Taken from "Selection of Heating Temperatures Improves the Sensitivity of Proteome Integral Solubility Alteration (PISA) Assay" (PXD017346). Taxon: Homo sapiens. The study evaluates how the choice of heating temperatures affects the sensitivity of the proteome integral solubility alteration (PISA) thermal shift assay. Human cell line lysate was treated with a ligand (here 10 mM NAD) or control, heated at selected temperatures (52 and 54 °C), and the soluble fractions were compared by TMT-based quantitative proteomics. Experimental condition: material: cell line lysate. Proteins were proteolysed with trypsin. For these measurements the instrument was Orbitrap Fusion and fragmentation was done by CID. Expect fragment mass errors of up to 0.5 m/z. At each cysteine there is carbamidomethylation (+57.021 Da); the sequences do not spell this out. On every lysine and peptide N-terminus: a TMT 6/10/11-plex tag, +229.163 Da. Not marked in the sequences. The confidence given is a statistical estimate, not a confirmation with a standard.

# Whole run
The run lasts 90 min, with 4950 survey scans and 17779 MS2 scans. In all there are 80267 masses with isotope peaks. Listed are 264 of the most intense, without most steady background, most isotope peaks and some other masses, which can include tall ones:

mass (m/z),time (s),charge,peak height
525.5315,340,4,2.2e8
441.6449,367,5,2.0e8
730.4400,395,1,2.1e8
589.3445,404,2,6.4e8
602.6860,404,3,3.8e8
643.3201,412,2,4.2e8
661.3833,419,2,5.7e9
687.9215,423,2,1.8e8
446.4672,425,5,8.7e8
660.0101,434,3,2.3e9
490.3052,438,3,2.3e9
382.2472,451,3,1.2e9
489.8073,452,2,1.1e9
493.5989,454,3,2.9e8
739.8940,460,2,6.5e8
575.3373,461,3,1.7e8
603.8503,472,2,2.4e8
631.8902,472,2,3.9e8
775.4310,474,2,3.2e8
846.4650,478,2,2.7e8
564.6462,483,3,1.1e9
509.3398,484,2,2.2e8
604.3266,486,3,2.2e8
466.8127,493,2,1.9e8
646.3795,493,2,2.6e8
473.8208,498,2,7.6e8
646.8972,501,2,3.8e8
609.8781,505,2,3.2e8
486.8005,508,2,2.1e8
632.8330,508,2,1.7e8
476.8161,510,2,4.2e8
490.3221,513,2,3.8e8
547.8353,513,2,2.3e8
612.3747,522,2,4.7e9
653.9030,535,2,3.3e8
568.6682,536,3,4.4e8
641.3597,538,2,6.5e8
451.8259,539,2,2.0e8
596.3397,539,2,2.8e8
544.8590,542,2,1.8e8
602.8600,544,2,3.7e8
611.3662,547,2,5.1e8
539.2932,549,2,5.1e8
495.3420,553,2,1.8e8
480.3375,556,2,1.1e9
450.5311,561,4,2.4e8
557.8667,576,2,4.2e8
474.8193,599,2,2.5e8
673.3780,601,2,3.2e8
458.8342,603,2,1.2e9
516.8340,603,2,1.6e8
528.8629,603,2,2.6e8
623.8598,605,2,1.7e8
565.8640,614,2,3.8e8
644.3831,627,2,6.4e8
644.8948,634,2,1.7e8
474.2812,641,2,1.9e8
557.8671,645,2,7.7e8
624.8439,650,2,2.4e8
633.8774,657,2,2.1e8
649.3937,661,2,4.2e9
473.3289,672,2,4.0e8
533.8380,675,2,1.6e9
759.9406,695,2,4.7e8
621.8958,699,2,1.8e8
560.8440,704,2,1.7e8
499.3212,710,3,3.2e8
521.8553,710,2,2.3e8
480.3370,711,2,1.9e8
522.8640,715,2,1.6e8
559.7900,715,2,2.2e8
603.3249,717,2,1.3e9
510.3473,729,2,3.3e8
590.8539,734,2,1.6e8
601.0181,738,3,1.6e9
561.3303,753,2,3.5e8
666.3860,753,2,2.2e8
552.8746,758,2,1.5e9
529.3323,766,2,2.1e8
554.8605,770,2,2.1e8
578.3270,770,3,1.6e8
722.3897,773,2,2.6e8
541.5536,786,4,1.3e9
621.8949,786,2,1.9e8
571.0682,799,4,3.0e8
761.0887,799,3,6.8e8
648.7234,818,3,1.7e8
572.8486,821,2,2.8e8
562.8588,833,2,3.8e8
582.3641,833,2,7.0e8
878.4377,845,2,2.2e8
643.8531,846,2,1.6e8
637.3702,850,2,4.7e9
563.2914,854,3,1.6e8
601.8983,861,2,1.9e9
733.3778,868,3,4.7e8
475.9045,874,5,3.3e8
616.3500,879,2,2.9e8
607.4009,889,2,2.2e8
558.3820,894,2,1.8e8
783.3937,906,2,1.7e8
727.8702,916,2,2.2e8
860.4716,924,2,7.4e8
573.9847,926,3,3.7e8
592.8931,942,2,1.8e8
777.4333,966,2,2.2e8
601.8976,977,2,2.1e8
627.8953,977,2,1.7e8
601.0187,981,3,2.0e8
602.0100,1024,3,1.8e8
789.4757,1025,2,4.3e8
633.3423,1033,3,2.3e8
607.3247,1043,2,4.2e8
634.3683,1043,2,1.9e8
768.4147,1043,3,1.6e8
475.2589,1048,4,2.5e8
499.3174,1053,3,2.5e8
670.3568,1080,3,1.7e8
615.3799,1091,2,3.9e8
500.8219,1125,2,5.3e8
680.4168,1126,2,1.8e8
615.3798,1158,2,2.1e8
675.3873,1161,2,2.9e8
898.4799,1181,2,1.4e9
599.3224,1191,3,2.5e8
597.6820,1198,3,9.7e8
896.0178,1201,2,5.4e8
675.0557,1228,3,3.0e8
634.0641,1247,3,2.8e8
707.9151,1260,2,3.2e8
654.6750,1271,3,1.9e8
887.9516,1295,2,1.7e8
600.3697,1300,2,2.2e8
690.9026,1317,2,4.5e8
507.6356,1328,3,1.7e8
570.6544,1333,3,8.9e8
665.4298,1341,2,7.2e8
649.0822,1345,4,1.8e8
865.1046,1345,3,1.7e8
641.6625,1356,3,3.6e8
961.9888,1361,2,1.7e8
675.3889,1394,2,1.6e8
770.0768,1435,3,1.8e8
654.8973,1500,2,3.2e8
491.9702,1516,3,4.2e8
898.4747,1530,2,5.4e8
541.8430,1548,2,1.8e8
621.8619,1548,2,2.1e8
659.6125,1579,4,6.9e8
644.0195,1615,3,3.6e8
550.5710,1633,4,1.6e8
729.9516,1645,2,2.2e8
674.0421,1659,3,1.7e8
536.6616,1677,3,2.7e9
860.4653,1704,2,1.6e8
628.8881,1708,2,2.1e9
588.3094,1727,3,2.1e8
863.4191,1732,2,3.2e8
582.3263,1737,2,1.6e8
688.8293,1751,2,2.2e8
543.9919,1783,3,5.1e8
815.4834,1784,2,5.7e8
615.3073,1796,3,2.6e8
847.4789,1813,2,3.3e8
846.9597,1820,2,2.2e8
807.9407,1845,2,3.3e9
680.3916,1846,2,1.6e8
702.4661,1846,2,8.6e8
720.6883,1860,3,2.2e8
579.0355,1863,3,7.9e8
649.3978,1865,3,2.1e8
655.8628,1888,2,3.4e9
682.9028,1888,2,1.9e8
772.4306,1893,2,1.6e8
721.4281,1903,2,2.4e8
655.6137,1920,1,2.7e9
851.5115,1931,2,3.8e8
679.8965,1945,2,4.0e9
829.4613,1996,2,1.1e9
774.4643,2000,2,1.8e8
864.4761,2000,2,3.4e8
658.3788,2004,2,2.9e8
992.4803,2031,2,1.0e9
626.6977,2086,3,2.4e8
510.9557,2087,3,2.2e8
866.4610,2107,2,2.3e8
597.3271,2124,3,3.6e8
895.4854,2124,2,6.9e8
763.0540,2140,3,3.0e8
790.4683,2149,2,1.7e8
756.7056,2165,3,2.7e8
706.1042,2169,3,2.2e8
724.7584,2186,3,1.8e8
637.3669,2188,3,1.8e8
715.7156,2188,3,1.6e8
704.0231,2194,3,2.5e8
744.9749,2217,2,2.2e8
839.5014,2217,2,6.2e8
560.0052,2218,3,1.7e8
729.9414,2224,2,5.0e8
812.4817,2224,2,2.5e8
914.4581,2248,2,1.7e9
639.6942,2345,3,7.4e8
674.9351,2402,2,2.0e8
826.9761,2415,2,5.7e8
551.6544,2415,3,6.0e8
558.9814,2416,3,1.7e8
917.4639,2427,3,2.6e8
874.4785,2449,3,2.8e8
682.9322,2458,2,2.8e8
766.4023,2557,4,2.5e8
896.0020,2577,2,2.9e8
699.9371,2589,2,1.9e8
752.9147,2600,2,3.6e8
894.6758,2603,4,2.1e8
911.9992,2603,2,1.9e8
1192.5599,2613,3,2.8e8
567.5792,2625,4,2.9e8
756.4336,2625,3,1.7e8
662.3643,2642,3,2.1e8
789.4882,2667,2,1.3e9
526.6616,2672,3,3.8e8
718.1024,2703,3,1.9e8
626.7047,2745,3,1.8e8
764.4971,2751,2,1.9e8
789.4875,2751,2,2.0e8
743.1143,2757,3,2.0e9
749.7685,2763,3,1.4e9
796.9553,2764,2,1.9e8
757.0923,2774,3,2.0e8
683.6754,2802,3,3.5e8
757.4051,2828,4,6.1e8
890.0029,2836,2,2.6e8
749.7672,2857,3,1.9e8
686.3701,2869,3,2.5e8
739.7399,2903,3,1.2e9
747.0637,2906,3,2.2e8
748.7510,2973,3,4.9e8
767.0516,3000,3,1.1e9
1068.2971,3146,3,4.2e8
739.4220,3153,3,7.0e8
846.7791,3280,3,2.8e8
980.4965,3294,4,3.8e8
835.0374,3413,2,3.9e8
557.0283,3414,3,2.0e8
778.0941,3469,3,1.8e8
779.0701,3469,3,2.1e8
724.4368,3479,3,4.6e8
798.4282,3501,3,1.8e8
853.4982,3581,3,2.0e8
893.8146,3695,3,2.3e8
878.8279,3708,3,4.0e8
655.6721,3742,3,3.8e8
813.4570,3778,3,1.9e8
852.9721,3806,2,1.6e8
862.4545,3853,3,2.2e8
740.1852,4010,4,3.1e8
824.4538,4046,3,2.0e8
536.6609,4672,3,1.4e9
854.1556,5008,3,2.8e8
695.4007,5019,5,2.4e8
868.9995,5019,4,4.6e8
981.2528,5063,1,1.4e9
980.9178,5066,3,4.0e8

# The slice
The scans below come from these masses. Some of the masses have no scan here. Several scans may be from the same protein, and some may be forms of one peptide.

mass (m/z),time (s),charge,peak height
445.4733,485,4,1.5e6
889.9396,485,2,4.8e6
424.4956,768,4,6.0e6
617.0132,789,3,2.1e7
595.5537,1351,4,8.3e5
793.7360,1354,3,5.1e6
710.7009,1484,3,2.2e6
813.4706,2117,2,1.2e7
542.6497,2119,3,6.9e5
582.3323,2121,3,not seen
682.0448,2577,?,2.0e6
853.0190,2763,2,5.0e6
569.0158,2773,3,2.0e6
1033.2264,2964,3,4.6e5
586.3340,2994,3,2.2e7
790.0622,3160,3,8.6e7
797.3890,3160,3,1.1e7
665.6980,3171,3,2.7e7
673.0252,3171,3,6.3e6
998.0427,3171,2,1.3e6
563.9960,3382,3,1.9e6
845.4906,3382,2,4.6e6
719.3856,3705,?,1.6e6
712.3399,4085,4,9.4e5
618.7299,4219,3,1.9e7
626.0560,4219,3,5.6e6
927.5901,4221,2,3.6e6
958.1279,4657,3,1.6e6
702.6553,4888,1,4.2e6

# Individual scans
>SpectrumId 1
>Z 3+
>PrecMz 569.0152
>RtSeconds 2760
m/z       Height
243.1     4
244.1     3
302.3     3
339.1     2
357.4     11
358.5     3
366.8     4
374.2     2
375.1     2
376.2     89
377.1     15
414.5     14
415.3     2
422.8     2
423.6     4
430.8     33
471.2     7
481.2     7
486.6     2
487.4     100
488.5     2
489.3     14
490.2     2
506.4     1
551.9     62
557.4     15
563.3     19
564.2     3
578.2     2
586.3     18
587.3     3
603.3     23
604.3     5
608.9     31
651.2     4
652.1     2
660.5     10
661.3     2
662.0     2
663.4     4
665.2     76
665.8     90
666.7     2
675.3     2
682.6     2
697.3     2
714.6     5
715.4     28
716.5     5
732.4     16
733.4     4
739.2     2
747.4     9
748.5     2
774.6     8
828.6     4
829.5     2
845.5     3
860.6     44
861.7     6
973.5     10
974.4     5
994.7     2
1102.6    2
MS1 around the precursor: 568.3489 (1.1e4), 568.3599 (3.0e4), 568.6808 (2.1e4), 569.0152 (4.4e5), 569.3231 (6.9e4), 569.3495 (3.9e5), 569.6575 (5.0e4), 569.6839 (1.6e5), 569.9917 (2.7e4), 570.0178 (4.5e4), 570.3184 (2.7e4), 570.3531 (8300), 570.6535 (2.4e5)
Call: PTTFAIIENLK
Est. probability: 0.99
Competing matches: none
Source protein: C1GALT1-specific chaperone 1 (C1GALT1C1, Q96EU7)
Interpreted peaks: 302.3 is y3 2+, 366.8 is y4 2+, 374.2 is b5 2+, 376.2 is y1, 377.1 is y1 isotope, 430.8 is b6 2+, 487.4 is b7 2+, 489.3 is y2, 490.2 is y2 isotope, 551.9 is b8 2+, 563.3 is precursor-H2O 3+, 586.3 is y3-NH3, 587.3 is y3-NH3 isotope, 603.3 is y3, 604.3 is y3 isotope, 608.9 is b9 2+, 665.8 is b10 2+, 715.4 is y4-NH3, 716.5 is y4-NH3 isotope, 732.4 is y4, 733.4 is y4 isotope, 747.4 is b5, 748.5 is b5 isotope, 845.5 is y5, 860.6 is b6, 861.7 is b6 isotope, 973.5 is b7, 974.4 is b7 isotope, 1102.6 is b8

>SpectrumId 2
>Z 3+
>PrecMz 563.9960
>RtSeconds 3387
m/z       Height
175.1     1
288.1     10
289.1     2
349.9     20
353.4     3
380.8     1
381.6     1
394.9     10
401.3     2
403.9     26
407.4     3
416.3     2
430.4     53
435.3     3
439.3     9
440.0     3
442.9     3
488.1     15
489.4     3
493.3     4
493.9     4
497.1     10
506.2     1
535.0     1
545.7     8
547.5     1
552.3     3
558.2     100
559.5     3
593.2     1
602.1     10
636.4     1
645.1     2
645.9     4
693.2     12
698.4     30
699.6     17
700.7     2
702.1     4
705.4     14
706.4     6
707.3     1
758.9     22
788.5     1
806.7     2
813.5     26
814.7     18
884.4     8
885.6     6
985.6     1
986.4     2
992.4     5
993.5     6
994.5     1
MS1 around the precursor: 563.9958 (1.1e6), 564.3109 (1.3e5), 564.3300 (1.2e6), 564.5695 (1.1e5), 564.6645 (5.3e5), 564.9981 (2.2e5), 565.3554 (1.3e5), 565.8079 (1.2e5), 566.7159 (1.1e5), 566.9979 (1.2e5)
Call: SVAAFTADPLSLLR
Est. probability: 0.99
Competing matches: none
Source protein: Arf-GAP with Rho-GAP domain, ANK repeat and PH domain-containing protein 1 (ARAP1, Q96P48)
Interpreted peaks: 175.1 is y1, 288.1 is y2, 349.9 is y6 2+, 401.3 is y3, 403.9 is b6 2+, 407.4 is y7 2+, 430.4 is b7-H2O 2+, 439.3 is b7 2+, 442.9 is y8 2+, 493.3 is y9 2+, 497.1 is b8 2+, 545.7 is b9 2+, 602.1 is b10 2+ or y11 2+, 698.4 is y6, 699.6 is y6 isotope, 705.4 is b5, 706.4 is b5 isotope, 758.9 is b13 2+, 813.5 is y7, 884.4 is y8, 992.4 is b8

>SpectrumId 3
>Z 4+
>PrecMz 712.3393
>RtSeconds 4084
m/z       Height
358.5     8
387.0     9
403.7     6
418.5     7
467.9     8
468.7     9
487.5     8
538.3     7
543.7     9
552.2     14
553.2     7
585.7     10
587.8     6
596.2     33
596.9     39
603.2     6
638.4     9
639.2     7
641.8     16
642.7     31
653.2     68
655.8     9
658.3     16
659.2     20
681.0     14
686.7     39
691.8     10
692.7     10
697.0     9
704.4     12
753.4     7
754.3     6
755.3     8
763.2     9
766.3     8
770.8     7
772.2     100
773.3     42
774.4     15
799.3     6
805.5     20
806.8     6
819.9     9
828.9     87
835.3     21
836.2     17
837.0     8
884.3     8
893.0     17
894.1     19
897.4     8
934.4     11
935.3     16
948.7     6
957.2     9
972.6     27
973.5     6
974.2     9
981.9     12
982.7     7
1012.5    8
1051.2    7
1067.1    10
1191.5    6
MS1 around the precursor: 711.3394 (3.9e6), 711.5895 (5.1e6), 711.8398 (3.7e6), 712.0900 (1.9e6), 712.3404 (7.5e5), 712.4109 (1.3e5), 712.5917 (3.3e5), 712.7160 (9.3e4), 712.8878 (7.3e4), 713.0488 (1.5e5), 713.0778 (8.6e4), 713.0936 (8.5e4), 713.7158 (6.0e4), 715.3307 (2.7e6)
Call: LSEVFEQEIDPVMQSLGYCCGR
Est. probability: 0.90
Competing matches: none
Source protein: Histone acetyltransferase p300 (EP300, Q09472)
Interpreted peaks: 552.2 is y4, 553.2 is y4 isotope, 658.3 is b4, 772.2 is y6, 773.3 is y6 isotope, 805.5 is b5, 893.0 is y15 2+, 934.4 is b6, 957.2 is y16 2+, 972.6 is b15-H2O 2+ or y8, 981.9 is b15 2+, 1012.5 is y17-H2O 2+, 1191.5 is b8

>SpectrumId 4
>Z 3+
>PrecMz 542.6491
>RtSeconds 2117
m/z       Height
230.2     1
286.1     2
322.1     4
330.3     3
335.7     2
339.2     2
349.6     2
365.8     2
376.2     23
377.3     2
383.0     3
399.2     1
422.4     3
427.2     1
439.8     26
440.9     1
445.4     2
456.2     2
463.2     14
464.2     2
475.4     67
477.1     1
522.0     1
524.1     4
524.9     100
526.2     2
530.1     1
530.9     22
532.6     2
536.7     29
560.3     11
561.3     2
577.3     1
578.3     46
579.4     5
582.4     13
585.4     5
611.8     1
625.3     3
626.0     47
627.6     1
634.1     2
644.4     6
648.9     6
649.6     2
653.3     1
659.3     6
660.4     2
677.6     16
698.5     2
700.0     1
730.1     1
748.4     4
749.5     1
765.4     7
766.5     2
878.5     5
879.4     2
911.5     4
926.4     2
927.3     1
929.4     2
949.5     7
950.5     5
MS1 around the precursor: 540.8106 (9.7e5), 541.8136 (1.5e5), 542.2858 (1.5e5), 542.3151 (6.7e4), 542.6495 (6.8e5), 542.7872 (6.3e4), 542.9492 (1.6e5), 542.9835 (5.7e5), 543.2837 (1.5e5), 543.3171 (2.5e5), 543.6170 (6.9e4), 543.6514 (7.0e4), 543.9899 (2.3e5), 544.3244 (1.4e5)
Call: GYIAMLAVDSK
Est. probability: 0.99
Competing matches: none
Source protein: N-alpha-acetyltransferase 30 (NAA30, Q147X3)
Interpreted peaks: 339.2 is y4 2+, 376.2 is y1, 377.3 is y1 isotope, 439.8 is b6 2+, 463.2 is y2, 464.2 is y2 isotope, 475.4 is b7 2+, 524.9 is b8 2+, 536.7 is precursor-H2O 3+, 560.3 is y3-H2O, 578.3 is y3, 579.4 is y3 isotope, 582.4 is b9 2+, 626.0 is b10 2+, 748.4 is y5, 749.5 is y5 isotope, 765.4 is b5, 766.5 is b5 isotope, 878.5 is b6, 879.4 is b6 isotope, 949.5 is b7, 950.5 is b7 isotope

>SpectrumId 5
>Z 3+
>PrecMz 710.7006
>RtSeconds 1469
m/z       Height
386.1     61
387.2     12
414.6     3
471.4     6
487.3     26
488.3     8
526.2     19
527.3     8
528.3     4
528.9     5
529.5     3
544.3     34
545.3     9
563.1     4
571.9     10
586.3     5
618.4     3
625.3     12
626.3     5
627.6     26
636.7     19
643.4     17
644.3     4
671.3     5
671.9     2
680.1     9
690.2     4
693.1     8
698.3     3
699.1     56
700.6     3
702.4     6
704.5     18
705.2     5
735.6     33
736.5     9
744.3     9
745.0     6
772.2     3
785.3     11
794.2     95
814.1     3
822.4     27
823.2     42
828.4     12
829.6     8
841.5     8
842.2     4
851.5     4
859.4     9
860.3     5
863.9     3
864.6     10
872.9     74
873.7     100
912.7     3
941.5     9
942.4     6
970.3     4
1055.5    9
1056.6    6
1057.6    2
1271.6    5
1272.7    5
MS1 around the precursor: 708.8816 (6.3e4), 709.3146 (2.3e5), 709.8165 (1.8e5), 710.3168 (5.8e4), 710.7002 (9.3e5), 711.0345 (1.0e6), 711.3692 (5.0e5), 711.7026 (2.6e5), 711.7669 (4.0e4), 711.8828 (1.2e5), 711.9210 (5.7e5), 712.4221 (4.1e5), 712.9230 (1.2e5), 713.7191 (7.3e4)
Call: DLQLELNSESEVGTPGGR
Est. probability: 0.99
Competing matches: none
Source protein: DNA-binding protein inhibitor ID-1 (ID1, P41134)
Interpreted peaks: 386.1 is y4, 387.2 is y4 isotope, 487.3 is y5, 488.3 is y5 isotope, 526.2 is y6-H2O, 527.3 is y6-H2O isotope, 544.3 is y6, 545.3 is y6 isotope, 571.9 is b8 2+, 625.3 is y7-H2O, 636.7 is b9 2+, 643.4 is y7, 644.3 is y7 isotope, 680.1 is b10 2+, 704.5 is precursor-H2O 3+, 735.6 is b11-H2O 2+, 744.3 is b11 2+, 785.3 is b12-H2O 2+ or b12-NH3 2+, 794.2 is b12 2+, 822.4 is b13 2+, 828.4 is b5, 859.4 is y9, 860.3 is y9 isotope, 863.9 is b14-H2O 2+, 872.9 is b14 2+, 941.5 is b6, 942.4 is b6 isotope, 1055.5 is b7, 1056.6 is b7 isotope, 1271.6 is b9, 1272.7 is b9 isotope

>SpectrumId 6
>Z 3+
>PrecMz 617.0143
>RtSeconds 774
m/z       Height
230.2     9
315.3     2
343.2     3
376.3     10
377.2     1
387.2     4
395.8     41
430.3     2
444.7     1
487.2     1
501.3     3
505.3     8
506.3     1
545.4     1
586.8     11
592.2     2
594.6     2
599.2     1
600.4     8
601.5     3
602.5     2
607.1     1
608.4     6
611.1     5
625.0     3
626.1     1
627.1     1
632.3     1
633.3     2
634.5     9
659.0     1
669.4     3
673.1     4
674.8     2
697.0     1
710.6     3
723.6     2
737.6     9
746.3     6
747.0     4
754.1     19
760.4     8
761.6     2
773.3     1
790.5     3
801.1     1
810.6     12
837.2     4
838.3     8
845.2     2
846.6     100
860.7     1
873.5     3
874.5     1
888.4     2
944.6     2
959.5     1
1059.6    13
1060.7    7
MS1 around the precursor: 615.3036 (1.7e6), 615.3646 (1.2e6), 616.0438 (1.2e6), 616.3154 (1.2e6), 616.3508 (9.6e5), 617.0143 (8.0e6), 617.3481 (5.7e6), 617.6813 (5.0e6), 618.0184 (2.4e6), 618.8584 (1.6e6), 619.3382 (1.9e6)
Call: LSAVCIADREEK
Est. probability: 0.99
Competing matches: none
Source protein: Probable ATP-dependent RNA helicase DHX40 (DHX40, Q8IX18)
Interpreted peaks: 315.3 is a1, 343.2 is b1, 376.3 is y1, 377.2 is y1 isotope, 395.8 is y4 2+, 501.3 is b3, 505.3 is y2, 506.3 is y2 isotope, 600.4 is b4, 601.5 is b4 isotope, 608.4 is b9 2+, 611.1 is precursor-H2O 3+, 634.5 is y3, 673.1 is b10 2+, 710.6 is y10 2+, 737.6 is b11 2+, 754.1 is y11 2+, 760.4 is b5, 790.5 is y4, 873.5 is b6, 874.5 is b6 isotope, 944.6 is b7, 1059.6 is b8, 1060.7 is b8 isotope

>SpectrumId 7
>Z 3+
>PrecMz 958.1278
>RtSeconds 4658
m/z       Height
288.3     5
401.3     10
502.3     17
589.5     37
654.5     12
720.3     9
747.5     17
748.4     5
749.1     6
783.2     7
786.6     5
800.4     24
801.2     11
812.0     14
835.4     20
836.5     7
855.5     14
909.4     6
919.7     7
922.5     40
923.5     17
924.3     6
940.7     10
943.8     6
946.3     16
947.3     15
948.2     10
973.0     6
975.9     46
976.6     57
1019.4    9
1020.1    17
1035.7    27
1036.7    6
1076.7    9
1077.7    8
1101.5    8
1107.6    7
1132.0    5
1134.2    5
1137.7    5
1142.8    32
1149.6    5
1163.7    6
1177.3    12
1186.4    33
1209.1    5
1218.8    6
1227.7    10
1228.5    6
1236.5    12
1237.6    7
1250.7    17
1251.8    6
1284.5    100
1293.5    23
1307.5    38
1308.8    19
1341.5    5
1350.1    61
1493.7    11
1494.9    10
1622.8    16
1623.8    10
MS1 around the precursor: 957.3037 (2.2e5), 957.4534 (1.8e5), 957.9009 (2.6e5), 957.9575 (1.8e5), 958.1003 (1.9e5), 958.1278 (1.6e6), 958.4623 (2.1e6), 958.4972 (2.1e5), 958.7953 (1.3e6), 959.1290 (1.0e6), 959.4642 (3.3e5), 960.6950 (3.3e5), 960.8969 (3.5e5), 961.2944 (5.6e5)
Call: ENLDVFCEAWESQISDMSTLLR
Est. probability: 0.99
Competing matches: none
Source protein: Alpha-catulin (CTNNAL1, Q9UBT7)
Interpreted peaks: 288.3 is y2, 401.3 is y3, 502.3 is y4, 589.5 is y5, 654.5 is b9 2+, 720.3 is y6, 747.5 is b10 2+, 800.4 is b5, 801.2 is b5 isotope, 812.0 is b11 2+, 835.4 is y7, 836.5 is y7 isotope, 855.5 is b12 2+, 922.5 is y8, 923.5 is y8 isotope, 975.9 is b14 2+, 1019.4 is b15 2+, 1035.7 is y9, 1036.7 is y9 isotope, 1107.6 is b7, 1142.8 is b17 2+, 1163.7 is y10, 1177.3 is b18-H2O 2+, 1186.4 is b18 2+, 1227.7 is b19-H2O 2+, 1236.5 is b8 or b19 2+, 1250.7 is y11, 1251.8 is y11 isotope, 1293.5 is b20 2+, 1307.5 is b9, 1493.7 is b10, 1494.9 is b10 isotope, 1622.8 is b11, 1623.8 is b11 isotope

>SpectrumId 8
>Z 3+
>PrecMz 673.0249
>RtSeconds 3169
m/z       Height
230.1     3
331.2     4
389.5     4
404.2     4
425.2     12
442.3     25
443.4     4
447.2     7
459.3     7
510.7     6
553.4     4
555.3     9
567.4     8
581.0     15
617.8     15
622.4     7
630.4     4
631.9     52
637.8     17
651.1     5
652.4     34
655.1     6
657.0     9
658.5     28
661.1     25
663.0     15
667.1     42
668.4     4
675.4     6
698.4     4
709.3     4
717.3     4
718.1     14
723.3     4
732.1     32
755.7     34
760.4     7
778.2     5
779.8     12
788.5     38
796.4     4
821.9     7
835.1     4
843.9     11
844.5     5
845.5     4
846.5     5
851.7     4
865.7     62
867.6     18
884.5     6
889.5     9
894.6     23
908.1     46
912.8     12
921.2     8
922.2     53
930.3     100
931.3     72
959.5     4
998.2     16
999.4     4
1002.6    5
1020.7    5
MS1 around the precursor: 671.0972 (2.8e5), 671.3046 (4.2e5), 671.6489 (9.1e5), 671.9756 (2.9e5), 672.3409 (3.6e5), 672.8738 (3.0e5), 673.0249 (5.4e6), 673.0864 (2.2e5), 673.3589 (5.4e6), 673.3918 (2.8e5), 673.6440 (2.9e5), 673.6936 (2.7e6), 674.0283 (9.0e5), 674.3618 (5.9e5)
Call: TQYSSAMLESLLPGIR + a sodium ion in place of a proton (+21.982 Da) (site open)
Est. probability: 0.90
Competing matches: none
Source protein: Puromycin-sensitive aminopeptidase (NPEPPS, P55786)
Interpreted peaks: 331.2 is b1, 442.3 is y4, 443.4 is y4 isotope, 459.3 is b2, 555.3 is y5, 622.4 is b3, 631.9 is b9 2+, 655.1 is y12 2+, 667.1 is precursor-H2O 3+, 675.4 is b10 2+, 698.4 is y13 2+, 709.3 is b4, 732.1 is b11 2+, 755.7 is y7, 779.8 is y14 2+ or b12-H2O 2+, 788.5 is b12 2+, 796.4 is b5, 843.9 is y15 2+, 865.7 is b14 2+, 867.6 is b6, 922.2 is b15 2+

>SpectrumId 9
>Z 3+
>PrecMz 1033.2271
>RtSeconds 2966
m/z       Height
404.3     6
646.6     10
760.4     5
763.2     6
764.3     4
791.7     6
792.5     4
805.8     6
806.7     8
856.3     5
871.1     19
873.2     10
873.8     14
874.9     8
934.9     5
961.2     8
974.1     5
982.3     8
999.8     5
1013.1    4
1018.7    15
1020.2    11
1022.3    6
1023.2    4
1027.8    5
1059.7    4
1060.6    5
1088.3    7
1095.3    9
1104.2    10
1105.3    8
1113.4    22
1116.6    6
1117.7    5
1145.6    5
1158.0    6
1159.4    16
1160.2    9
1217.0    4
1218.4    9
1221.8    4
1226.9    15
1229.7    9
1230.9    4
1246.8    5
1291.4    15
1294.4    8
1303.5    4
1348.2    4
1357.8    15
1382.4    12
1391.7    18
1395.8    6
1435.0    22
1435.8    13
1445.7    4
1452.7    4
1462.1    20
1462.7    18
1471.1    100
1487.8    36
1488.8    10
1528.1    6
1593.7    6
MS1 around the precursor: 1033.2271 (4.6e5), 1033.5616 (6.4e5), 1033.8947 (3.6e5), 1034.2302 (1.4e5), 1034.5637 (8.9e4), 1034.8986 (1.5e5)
Call: SSIENLWGLQPRPPASLLQPTASYSR
Est. probability: 0.99
Competing matches: none
Source protein: E3 ubiquitin-protein ligase TRIM37 (TRIM37, O94972)
Interpreted peaks: 404.3 is b2, 646.6 is b4, 760.4 is b5, 871.1 is y16 2+, 934.9 is y17 2+, 982.3 is b16 2+, 1020.2 is y19 2+, 1059.7 is b7, 1095.3 is b18 2+, 1104.2 is y20-H2O 2+, 1113.4 is y20 2+, 1116.6 is b8, 1159.4 is b19 2+, 1226.9 is y22 2+, 1229.7 is b9, 1291.4 is y23 2+, 1357.8 is b10, 1382.4 is y25-H2O 2+, 1391.7 is y25 2+, 1462.1 is b25 2+, 1487.8 is y14, 1488.8 is y14 isotope

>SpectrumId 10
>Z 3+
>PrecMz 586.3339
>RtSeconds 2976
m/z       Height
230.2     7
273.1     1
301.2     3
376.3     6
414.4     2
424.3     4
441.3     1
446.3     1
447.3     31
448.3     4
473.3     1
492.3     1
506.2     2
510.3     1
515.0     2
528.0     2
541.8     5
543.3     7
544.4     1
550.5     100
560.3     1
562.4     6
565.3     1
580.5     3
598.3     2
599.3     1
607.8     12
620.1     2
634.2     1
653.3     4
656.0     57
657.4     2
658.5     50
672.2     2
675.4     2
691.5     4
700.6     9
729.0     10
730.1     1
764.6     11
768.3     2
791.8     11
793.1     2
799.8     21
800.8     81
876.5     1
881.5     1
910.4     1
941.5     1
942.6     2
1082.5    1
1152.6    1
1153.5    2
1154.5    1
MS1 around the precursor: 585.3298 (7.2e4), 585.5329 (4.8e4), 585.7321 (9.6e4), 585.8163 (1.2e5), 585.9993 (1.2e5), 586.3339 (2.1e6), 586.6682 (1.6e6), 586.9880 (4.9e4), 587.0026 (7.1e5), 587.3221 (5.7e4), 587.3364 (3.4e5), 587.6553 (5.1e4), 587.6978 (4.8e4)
Call: not identified

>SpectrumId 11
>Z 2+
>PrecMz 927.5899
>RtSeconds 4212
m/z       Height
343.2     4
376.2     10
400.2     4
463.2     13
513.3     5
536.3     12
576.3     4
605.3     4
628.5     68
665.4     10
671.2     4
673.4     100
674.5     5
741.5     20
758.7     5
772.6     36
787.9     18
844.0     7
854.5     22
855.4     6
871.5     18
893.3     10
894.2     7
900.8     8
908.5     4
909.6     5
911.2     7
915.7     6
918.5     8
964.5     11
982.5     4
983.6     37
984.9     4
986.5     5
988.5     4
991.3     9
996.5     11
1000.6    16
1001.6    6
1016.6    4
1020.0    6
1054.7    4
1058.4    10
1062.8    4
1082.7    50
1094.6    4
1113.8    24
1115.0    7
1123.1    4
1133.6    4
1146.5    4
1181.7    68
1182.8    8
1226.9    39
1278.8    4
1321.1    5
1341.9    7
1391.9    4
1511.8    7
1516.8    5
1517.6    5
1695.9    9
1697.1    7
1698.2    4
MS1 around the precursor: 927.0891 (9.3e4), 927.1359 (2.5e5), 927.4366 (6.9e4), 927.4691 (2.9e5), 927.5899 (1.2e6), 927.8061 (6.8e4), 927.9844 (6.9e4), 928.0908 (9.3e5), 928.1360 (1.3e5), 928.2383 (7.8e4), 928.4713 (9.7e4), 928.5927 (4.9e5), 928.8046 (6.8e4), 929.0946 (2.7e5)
Call: LGLDILEVVPISK
Est. probability: 0.99
Competing matches: none
Source protein: Probable ATP-dependent RNA helicase DHX40 (DHX40, Q8IX18)
Interpreted peaks: 343.2 is b1, 376.2 is y1, 400.2 is b2, 463.2 is y2, 513.3 is b3, 576.3 is y3, 628.5 is b4, 673.4 is y4, 674.5 is y4 isotope, 741.5 is b5, 772.6 is y5, 854.5 is b6, 855.4 is b6 isotope, 871.5 is y6, 918.5 is precursor-H2O 2+, 983.6 is b7, 1000.6 is y7, 1001.6 is y7 isotope, 1054.7 is a8, 1082.7 is b8, 1113.8 is y8, 1181.7 is b9, 1182.8 is b9 isotope, 1226.9 is y9, 1278.8 is b10, 1341.9 is y10, 1391.9 is b11, 1511.8 is y12

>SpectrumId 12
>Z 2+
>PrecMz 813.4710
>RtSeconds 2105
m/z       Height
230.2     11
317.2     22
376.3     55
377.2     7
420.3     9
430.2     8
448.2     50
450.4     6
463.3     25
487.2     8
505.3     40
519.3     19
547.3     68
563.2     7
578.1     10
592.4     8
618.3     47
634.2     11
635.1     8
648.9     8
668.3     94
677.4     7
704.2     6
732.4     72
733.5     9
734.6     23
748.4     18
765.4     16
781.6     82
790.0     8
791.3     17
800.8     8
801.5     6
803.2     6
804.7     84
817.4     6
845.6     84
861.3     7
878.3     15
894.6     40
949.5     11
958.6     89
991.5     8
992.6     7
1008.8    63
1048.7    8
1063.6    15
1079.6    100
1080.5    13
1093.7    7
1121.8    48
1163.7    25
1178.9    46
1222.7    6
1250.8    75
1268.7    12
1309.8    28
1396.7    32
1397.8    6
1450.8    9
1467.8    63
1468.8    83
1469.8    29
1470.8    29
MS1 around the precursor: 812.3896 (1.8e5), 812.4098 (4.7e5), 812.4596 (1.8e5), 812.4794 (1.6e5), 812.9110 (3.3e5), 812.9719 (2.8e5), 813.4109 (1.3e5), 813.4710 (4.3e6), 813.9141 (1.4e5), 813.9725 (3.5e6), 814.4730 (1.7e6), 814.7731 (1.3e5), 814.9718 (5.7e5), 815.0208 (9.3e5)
Same neutral mass as scan 4, at another charge and at about the same time. The peaks in common include that scan's b5, b6, b7, y1, y2, y3 and y5.
Call: GYIAMLAVDSK
Est. probability: 0.99
Competing matches: none
Source protein: N-alpha-acetyltransferase 30 (NAA30, Q147X3)
Interpreted peaks: 376.3 is y1, 377.2 is y1 isotope, 450.4 is b2, 463.3 is y2, 563.2 is b3, 578.1 is y3, 634.2 is b4, 677.4 is y4, 748.4 is y5, 765.4 is b5, 804.7 is precursor-H2O 2+, 878.3 is b6, 949.5 is b7, 1048.7 is b8, 1063.6 is y8, 1163.7 is b9, 1222.7 is a10, 1250.8 is b10

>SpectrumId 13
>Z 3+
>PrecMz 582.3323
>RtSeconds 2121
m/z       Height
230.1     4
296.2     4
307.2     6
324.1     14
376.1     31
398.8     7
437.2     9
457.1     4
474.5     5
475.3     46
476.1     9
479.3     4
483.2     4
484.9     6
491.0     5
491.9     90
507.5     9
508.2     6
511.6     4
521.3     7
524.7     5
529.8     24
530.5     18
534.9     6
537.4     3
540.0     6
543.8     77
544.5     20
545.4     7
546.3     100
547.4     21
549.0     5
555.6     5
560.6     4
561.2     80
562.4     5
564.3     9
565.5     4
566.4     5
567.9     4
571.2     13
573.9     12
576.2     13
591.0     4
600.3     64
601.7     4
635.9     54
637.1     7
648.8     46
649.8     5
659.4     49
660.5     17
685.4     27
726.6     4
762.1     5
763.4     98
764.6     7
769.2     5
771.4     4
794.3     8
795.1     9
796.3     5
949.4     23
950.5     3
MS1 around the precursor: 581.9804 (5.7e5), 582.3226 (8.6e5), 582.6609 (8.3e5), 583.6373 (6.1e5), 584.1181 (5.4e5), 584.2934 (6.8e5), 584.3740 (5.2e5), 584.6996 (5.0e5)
Call: MSLSDWHLAVK
Est. probability: 0.99
Competing matches: none
Source protein: Ubiquitin-like protein 7 (UBL7, Q96S82)
Interpreted peaks: 376.1 is y1, 398.8 is y5 2+, 475.3 is y2, 476.1 is y2 isotope, 491.9 is y6 2+, 543.8 is b7 2+, 546.3 is y3, 547.4 is y3 isotope, 561.2 is b3, 562.4 is b3 isotope, 576.2 is precursor-H2O 3+, 600.3 is b8 2+, 635.9 is b9 2+, 659.4 is y4, 660.5 is y4 isotope, 685.4 is b10 2+, 763.4 is b5, 949.4 is b6, 950.5 is b6 isotope

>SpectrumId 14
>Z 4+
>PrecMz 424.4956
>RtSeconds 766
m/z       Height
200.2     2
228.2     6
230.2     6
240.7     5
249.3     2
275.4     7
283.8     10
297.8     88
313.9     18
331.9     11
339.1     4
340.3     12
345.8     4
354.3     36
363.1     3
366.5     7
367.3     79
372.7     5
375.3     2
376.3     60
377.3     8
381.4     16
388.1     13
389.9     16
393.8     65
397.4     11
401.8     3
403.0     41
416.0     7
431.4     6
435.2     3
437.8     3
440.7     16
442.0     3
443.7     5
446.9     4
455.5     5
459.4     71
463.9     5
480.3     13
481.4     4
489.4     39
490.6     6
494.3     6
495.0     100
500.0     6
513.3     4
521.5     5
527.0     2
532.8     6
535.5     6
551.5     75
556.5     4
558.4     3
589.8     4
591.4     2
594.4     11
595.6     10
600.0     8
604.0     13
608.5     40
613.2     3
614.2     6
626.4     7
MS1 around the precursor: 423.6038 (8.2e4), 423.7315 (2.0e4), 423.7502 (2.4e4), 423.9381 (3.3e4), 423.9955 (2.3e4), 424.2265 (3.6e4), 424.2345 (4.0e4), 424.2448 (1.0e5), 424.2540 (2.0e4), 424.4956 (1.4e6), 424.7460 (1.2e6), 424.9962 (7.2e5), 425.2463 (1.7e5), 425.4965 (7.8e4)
Call: HLNLAMCHLK
Est. probability: 0.99
Competing matches: none
Source protein: Peptidyl-prolyl cis-trans isomerase FKBP4 (FKBP4, Q02790)
Interpreted peaks: 297.8 is b3 2+, 313.9 is y3 2+, 354.3 is b4 2+, 367.3 is b1, 376.3 is y1, 377.3 is y1 isotope, 389.9 is b5 2+, 393.8 is y4 2+, 403.0 is b8 3+, 440.7 is b9 3+, 459.4 is y5 2+, 480.3 is b2, 481.4 is b2 isotope, 489.4 is y2, 490.6 is y2 isotope, 495.0 is y6 2+, 551.5 is y7 2+, 594.4 is b3, 604.0 is b8 2+, 608.5 is y8 2+, 626.4 is y3

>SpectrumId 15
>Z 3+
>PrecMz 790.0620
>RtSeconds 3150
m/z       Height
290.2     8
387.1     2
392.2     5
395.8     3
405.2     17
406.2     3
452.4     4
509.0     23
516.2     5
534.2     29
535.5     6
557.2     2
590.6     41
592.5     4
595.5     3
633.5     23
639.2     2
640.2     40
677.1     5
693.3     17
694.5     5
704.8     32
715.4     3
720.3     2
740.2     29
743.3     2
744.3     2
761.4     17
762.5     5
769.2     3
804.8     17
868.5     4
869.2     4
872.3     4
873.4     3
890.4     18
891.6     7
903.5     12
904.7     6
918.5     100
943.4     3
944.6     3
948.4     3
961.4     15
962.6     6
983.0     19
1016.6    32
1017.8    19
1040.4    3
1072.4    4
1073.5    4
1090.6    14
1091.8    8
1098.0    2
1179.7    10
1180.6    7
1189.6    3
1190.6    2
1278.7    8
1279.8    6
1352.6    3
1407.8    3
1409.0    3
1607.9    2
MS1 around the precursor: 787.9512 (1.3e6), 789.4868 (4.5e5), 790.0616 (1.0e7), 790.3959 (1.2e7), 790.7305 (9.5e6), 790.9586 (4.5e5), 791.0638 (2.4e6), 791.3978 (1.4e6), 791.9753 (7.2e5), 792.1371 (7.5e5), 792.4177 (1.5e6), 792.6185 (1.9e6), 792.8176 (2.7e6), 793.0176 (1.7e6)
Call: QMGFPLIYVEAEQVEDDR
Est. probability: 0.99
Competing matches: none
Source protein: Puromycin-sensitive aminopeptidase (NPEPPS, P55786)
Interpreted peaks: 290.2 is y2, 405.2 is y3, 406.2 is y3 isotope, 509.0 is b7 2+, 516.2 is y4-H2O, 534.2 is y4, 590.6 is b8 2+, 595.5 is y10 2+, 633.5 is y5, 640.2 is b9 2+, 677.1 is y11 2+, 693.3 is b4, 694.5 is b4 isotope, 704.8 is b10 2+, 740.2 is b11 2+, 743.3 is y6-H2O, 761.4 is y6, 762.5 is y6 isotope, 804.8 is b12 2+, 868.5 is b13 2+, 872.3 is y7-H2O, 890.4 is y7, 891.6 is y7 isotope, 903.5 is b6, 904.7 is b6 isotope, 918.5 is b14 2+, 943.4 is y8-H2O, 961.4 is y8, 962.6 is y8 isotope, 983.0 is b15 2+, 1016.6 is b7, 1090.6 is y9, 1179.7 is b8, 1180.6 is b8 isotope, 1189.6 is y10, 1190.6 is y10 isotope, 1278.7 is b9, 1279.8 is b9 isotope, 1352.6 is y11, 1407.8 is b10, 1607.9 is b12

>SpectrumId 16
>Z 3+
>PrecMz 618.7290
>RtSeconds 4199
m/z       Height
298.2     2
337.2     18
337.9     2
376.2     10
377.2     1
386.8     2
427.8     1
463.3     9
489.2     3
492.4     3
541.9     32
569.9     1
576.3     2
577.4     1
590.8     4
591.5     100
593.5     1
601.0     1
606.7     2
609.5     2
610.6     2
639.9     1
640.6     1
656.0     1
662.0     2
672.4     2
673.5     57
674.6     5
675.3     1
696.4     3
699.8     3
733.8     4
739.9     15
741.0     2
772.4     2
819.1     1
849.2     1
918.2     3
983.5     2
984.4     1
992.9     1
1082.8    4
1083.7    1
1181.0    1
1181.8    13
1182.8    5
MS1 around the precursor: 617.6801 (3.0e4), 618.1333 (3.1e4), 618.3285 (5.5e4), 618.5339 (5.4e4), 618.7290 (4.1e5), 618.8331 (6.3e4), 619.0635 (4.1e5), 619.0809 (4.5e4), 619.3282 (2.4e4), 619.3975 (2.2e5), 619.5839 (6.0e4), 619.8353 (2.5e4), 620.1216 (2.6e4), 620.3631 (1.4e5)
Same neutral mass as scan 11, at another charge and at about the same time. The peaks in common include scan 11's b7, b8, b9, y1, y2 and y4.
Call: LGLDILEVVPISK
Est. probability: 0.99
Competing matches: none
Source protein: Probable ATP-dependent RNA helicase DHX40 (DHX40, Q8IX18)
Interpreted peaks: 337.2 is y4 2+, 376.2 is y1, 377.2 is y1 isotope, 463.3 is y2, 541.9 is b8 2+, 591.5 is b9 2+, 673.5 is y4, 674.6 is y4 isotope, 696.4 is b11 2+, 739.9 is b12 2+, 983.5 is b7, 984.4 is b7 isotope, 1082.8 is b8, 1083.7 is b8 isotope, 1181.8 is b9, 1182.8 is b9 isotope

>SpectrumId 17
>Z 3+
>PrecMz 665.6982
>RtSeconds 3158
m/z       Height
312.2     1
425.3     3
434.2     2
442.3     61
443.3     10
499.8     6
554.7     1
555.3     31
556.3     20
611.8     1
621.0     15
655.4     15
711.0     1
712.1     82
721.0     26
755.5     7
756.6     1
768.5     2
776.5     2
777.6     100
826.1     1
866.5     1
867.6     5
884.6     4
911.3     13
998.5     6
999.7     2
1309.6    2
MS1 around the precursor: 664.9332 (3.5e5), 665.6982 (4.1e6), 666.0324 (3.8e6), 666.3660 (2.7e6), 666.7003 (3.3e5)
Relative to scan 8, the neutral mass is about 21.98 Da lighter. The peaks in common include scan 8's y4, y5 and y7. Moved by the same mass, divided by the ion's charge: scan 8's b9 2+ to 621.0, b11 2+ to 721.0, b12 2+ to 777.6, b15 2+ to 911.3.
Call: TQYSSAMLESLLPGIR
Est. probability: 0.90
Competing matches: none
Source protein: Puromycin-sensitive aminopeptidase (NPEPPS, P55786)
Interpreted peaks: 425.3 is y4-NH3, 442.3 is y4, 443.3 is y4 isotope, 555.3 is y5, 621.0 is b9 2+, 655.4 is b10-H2O 2+, 712.1 is b11-H2O 2+, 721.0 is b11 2+, 755.5 is y7, 756.6 is y7 isotope, 777.6 is b12 2+, 884.6 is y8, 911.3 is b15 2+, 998.5 is b7, 999.7 is b7 isotope, 1309.6 is b10-H2O

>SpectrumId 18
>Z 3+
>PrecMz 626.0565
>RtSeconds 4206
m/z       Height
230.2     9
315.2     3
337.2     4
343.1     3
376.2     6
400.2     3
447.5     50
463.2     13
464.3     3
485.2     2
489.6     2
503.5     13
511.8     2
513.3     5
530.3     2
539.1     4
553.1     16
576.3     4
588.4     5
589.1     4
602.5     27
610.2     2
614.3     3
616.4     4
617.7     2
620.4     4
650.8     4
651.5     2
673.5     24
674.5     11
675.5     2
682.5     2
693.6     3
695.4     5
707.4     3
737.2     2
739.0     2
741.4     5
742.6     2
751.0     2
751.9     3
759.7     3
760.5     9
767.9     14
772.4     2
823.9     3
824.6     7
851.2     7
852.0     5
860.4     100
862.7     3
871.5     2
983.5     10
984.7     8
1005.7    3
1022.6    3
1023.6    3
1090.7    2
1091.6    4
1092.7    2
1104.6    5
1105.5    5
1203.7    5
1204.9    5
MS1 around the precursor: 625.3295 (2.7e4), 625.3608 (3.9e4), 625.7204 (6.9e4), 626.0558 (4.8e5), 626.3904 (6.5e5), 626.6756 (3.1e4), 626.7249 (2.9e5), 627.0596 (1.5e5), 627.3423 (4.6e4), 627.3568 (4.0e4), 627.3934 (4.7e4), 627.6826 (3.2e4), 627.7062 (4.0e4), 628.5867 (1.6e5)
Against scan 11, the neutral mass is about 21.98 Da heavier. The peaks in common include scan 11's b3, b5, y1, y2, y3, y4, y5 and y6. Moved by the same mass: that scan's b8 to 1104.6, b9 to 1203.7, y7 to 1022.6.
Call: LGLDILEVVPISK plus a sodium ion in place of a proton (+21.982 Da), site not determined
Est. probability: 0.90
Competing matches: none
Source protein: Probable ATP-dependent RNA helicase DHX40 (DHX40, Q8IX18)
Interpreted peaks: 315.2 is a1, 337.2 is y4 2+, 343.1 is b1, 376.2 is y1, 400.2 is b2, 463.2 is y2, 464.3 is y2 isotope, 485.2 is a3, 503.5 is b7 2+, 511.8 is y7 2+, 513.3 is b3, 553.1 is b8 2+, 576.3 is y3, 602.5 is b9 2+, 650.8 is b10 2+, 673.5 is y4, 674.5 is y4 isotope, 682.5 is y10 2+, 707.4 is b11 2+, 739.0 is y11 2+, 741.4 is b5, 742.6 is b5 isotope, 751.0 is b12 2+, 767.9 is y12 2+, 772.4 is y5, 871.5 is y6, 1022.6 is y7, 1104.6 is b8, 1203.7 is b9

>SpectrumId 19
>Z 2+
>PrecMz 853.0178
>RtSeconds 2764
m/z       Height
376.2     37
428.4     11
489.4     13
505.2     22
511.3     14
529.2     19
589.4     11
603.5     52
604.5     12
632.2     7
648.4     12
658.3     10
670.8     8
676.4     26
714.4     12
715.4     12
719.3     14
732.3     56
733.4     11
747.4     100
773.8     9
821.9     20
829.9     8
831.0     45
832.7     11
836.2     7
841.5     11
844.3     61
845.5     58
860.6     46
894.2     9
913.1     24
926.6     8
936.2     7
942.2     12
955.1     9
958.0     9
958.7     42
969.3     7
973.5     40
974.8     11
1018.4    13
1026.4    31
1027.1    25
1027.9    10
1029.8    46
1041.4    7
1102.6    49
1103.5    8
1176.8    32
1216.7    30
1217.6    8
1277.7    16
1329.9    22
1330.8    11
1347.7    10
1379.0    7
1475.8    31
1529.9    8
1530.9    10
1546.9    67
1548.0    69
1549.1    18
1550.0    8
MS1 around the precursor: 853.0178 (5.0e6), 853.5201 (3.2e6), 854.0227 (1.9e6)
Same neutral mass as scan 1, at another charge and at about the same time. Recurring here: scan 1's b6, b7, b8, y1, y2, y3, y4 and y5.
Call: PTTFAIIENLK
Est. probability: 0.99
Competing matches: none
Source protein: C1GALT1-specific chaperone 1 (C1GALT1C1, Q96EU7)
Interpreted peaks: 376.2 is y1, 428.4 is b2, 489.4 is y2, 511.3 is b3-H2O, 529.2 is b3, 603.5 is y3, 604.5 is y3 isotope, 648.4 is a4, 658.3 is b4-H2O, 676.4 is b4, 714.4 is y4-H2O, 732.3 is y4, 733.4 is y4 isotope, 747.4 is b5, 844.3 is precursor-H2O 2+, 845.5 is y5, 860.6 is b6, 958.7 is y6, 973.5 is b7, 1029.8 is y7, 1102.6 is b8, 1103.5 is b8 isotope, 1176.8 is y8, 1216.7 is b9, 1217.6 is b9 isotope, 1277.7 is y9, 1329.9 is b10, 1330.8 is b10 isotope, 1379.0 is y10

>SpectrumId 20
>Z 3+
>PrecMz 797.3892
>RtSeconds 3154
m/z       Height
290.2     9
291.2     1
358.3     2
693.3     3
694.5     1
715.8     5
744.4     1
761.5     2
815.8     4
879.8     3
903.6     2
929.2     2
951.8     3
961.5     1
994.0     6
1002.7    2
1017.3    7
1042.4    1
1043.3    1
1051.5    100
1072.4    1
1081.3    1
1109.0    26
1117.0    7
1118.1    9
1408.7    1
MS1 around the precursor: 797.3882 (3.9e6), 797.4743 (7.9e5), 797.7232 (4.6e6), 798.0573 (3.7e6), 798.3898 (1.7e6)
Call: QMGFPLIYVEAEQVEDDR and a sodium ion in place of a proton (+21.982 Da), position not fixed by the fragments
Est. probability: 0.40
Competing matches: none
Source protein: Puromycin-sensitive aminopeptidase (NPEPPS, P55786), if the peptide is right
Interpreted peaks: 290.2 is y2, 693.3 is b4, 715.8 is b10 2+, 815.8 is b12 2+, 879.8 is b13 2+, 903.6 is b6, 951.8 is y16 2+, 961.5 is y8, 994.0 is b15 2+, 1017.3 is y17 2+, 1109.0 is b17 2+

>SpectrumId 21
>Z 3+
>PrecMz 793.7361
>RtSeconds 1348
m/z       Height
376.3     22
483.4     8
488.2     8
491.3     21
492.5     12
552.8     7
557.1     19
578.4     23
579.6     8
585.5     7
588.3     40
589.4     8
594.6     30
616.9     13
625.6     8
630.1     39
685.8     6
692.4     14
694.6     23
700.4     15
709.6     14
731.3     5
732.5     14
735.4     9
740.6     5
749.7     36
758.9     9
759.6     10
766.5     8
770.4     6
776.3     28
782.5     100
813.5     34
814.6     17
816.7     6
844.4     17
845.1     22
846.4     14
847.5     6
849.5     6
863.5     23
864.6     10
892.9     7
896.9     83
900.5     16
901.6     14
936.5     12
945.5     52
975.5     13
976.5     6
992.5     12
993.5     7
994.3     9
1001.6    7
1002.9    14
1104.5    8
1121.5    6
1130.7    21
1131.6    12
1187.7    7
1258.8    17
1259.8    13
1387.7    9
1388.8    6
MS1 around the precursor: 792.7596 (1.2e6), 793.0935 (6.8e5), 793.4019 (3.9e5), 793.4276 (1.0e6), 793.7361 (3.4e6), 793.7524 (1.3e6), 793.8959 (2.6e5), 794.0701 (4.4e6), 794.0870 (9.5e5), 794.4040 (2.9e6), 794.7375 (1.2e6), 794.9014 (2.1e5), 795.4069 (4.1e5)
Call: LEEVLSTEGAEENGNSDK
Est. probability: 0.99
Competing matches: none
Source protein: Protein phosphatase 1G (PPM1G, O15355)
Interpreted peaks: 376.3 is y1, 491.3 is y2, 578.4 is y3, 585.5 is b9-H2O 2+, 594.6 is b9 2+, 625.6 is y10 2+, 630.1 is b10 2+, 692.4 is y4, 694.6 is b11 2+, 700.4 is b4, 740.6 is y12 2+, 758.9 is b12 2+, 813.5 is b5, 814.6 is b5 isotope, 844.4 is b14 2+, 846.4 is y6-NH3, 847.5 is y6-NH3 isotope, 863.5 is y6, 864.6 is y6 isotope, 900.5 is b6, 975.5 is y7-NH3, 976.5 is y7-NH3 isotope, 992.5 is y7, 1001.6 is b7, 1002.9 is b17 2+, 1104.5 is y8-NH3, 1121.5 is y8, 1130.7 is b8, 1131.6 is b8 isotope, 1187.7 is b9, 1258.8 is b10, 1259.8 is b10 isotope, 1387.7 is b11, 1388.8 is b11 isotope

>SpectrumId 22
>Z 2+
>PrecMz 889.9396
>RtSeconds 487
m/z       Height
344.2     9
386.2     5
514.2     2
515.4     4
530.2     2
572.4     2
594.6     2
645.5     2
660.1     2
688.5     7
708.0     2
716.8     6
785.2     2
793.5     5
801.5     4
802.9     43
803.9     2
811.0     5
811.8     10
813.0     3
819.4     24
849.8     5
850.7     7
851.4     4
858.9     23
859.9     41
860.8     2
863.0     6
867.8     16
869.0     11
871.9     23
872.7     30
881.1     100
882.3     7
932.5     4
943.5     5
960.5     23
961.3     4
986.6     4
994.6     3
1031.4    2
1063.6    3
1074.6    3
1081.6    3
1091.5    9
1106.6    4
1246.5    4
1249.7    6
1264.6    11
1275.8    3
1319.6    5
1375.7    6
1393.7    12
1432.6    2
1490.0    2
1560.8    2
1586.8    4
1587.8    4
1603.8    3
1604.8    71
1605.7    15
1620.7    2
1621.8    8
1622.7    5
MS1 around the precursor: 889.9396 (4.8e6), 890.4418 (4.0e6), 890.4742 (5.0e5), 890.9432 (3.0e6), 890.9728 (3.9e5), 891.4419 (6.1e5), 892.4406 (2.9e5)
Call: REGTGTEMPMIGDR
Est. probability: 0.99
Competing matches: none
Source protein: Peptidyl-prolyl cis-trans isomerase FKBP4 (FKBP4, Q02790)
Interpreted peaks: 386.2 is b1, 515.4 is b2, 572.4 is b3, 645.5 is a4, 688.5 is y6, 801.5 is y7-H2O, 802.9 is b13 2+, 819.4 is y7, 881.1 is precursor-H2O 2+, 932.5 is a7, 943.5 is b7-NH3, 960.5 is b7, 961.3 is b7 isotope, 1063.6 is a8, 1074.6 is b8-NH3, 1091.5 is b8, 1106.6 is y10, 1264.6 is y12, 1319.6 is b10, 1375.7 is y13-H2O, 1393.7 is y13, 1432.6 is b11, 1586.8 is b13-H2O, 1604.8 is b13, 1605.7 is b13 isotope

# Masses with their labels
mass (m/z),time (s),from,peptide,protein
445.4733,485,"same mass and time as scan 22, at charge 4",REGTGTEMPMIGDR,FKBP4
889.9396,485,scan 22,REGTGTEMPMIGDR,FKBP4
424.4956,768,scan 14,HLNLAMCHLK,FKBP4
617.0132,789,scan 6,LSAVCIADREEK,DHX40
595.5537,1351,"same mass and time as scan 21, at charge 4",LEEVLSTEGAEENGNSDK,PPM1G
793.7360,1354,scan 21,LEEVLSTEGAEENGNSDK,PPM1G
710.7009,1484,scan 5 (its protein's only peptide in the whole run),DLQLELNSESEVGTPGGR,ID1 (rests on one peptide)
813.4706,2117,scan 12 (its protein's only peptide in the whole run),GYIAMLAVDSK,NAA30 (rests on one peptide)
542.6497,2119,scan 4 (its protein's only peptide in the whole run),GYIAMLAVDSK,NAA30 (rests on one peptide)
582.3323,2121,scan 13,MSLSDWHLAVK,UBL7
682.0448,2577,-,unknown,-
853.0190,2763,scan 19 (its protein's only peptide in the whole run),PTTFAIIENLK,C1GALT1C1 (rests on one peptide)
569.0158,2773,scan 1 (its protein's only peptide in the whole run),PTTFAIIENLK,C1GALT1C1 (rests on one peptide)
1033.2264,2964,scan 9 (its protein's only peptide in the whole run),SSIENLWGLQPRPPASLLQPTASYSR,TRIM37 (rests on one peptide)
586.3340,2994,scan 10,unknown,-
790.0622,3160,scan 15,QMGFPLIYVEAEQVEDDR,NPEPPS
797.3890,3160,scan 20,"QMGFPLIYVEAEQVEDDR plus a sodium ion in place of a proton (+21.982 Da), site not determined (only a guess)","NPEPPS, if the peptide is right"
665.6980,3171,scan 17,TQYSSAMLESLLPGIR,NPEPPS
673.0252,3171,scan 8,TQYSSAMLESLLPGIR + a sodium ion in place of a proton (+21.982 Da) (site open),NPEPPS
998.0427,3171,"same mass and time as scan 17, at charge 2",TQYSSAMLESLLPGIR,NPEPPS
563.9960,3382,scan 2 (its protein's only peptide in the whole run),SVAAFTADPLSLLR,ARAP1 (rests on one peptide)
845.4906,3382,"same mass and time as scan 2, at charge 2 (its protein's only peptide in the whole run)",SVAAFTADPLSLLR,ARAP1 (rests on one peptide)
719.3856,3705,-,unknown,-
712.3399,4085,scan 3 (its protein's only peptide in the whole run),LSEVFEQEIDPVMQSLGYCCGR,EP300 (rests on one peptide)
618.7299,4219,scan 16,LGLDILEVVPISK,DHX40
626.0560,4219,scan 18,LGLDILEVVPISK with a sodium ion in place of a proton (+21.982 Da) (unlocalised),DHX40
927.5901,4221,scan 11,LGLDILEVVPISK,DHX40
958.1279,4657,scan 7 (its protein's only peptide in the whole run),ENLDVFCEAWESQISDMSTLLR,CTNNAL1 (rests on one peptide)
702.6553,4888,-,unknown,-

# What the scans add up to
- Scans 6, 11, 16 and 18: 2 peptides of Probable ATP-dependent RNA helicase DHX40 (DHX40, Q8IX18). These scans cover residues 29-40 and 375-387 of its 779 residues.
- Scans 8, 15 and 17: 2 peptides of Puromycin-sensitive aminopeptidase (NPEPPS, P55786). These scans cover residues 500-517 and 591-606 of its 919 residues. Scan 20 may belong here too.
- Scans 14 and 22: 2 peptides of Peptidyl-prolyl cis-trans isomerase FKBP4 (FKBP4, Q02790). These scans cover residues 39-52 and 322-331 of its 459 residues.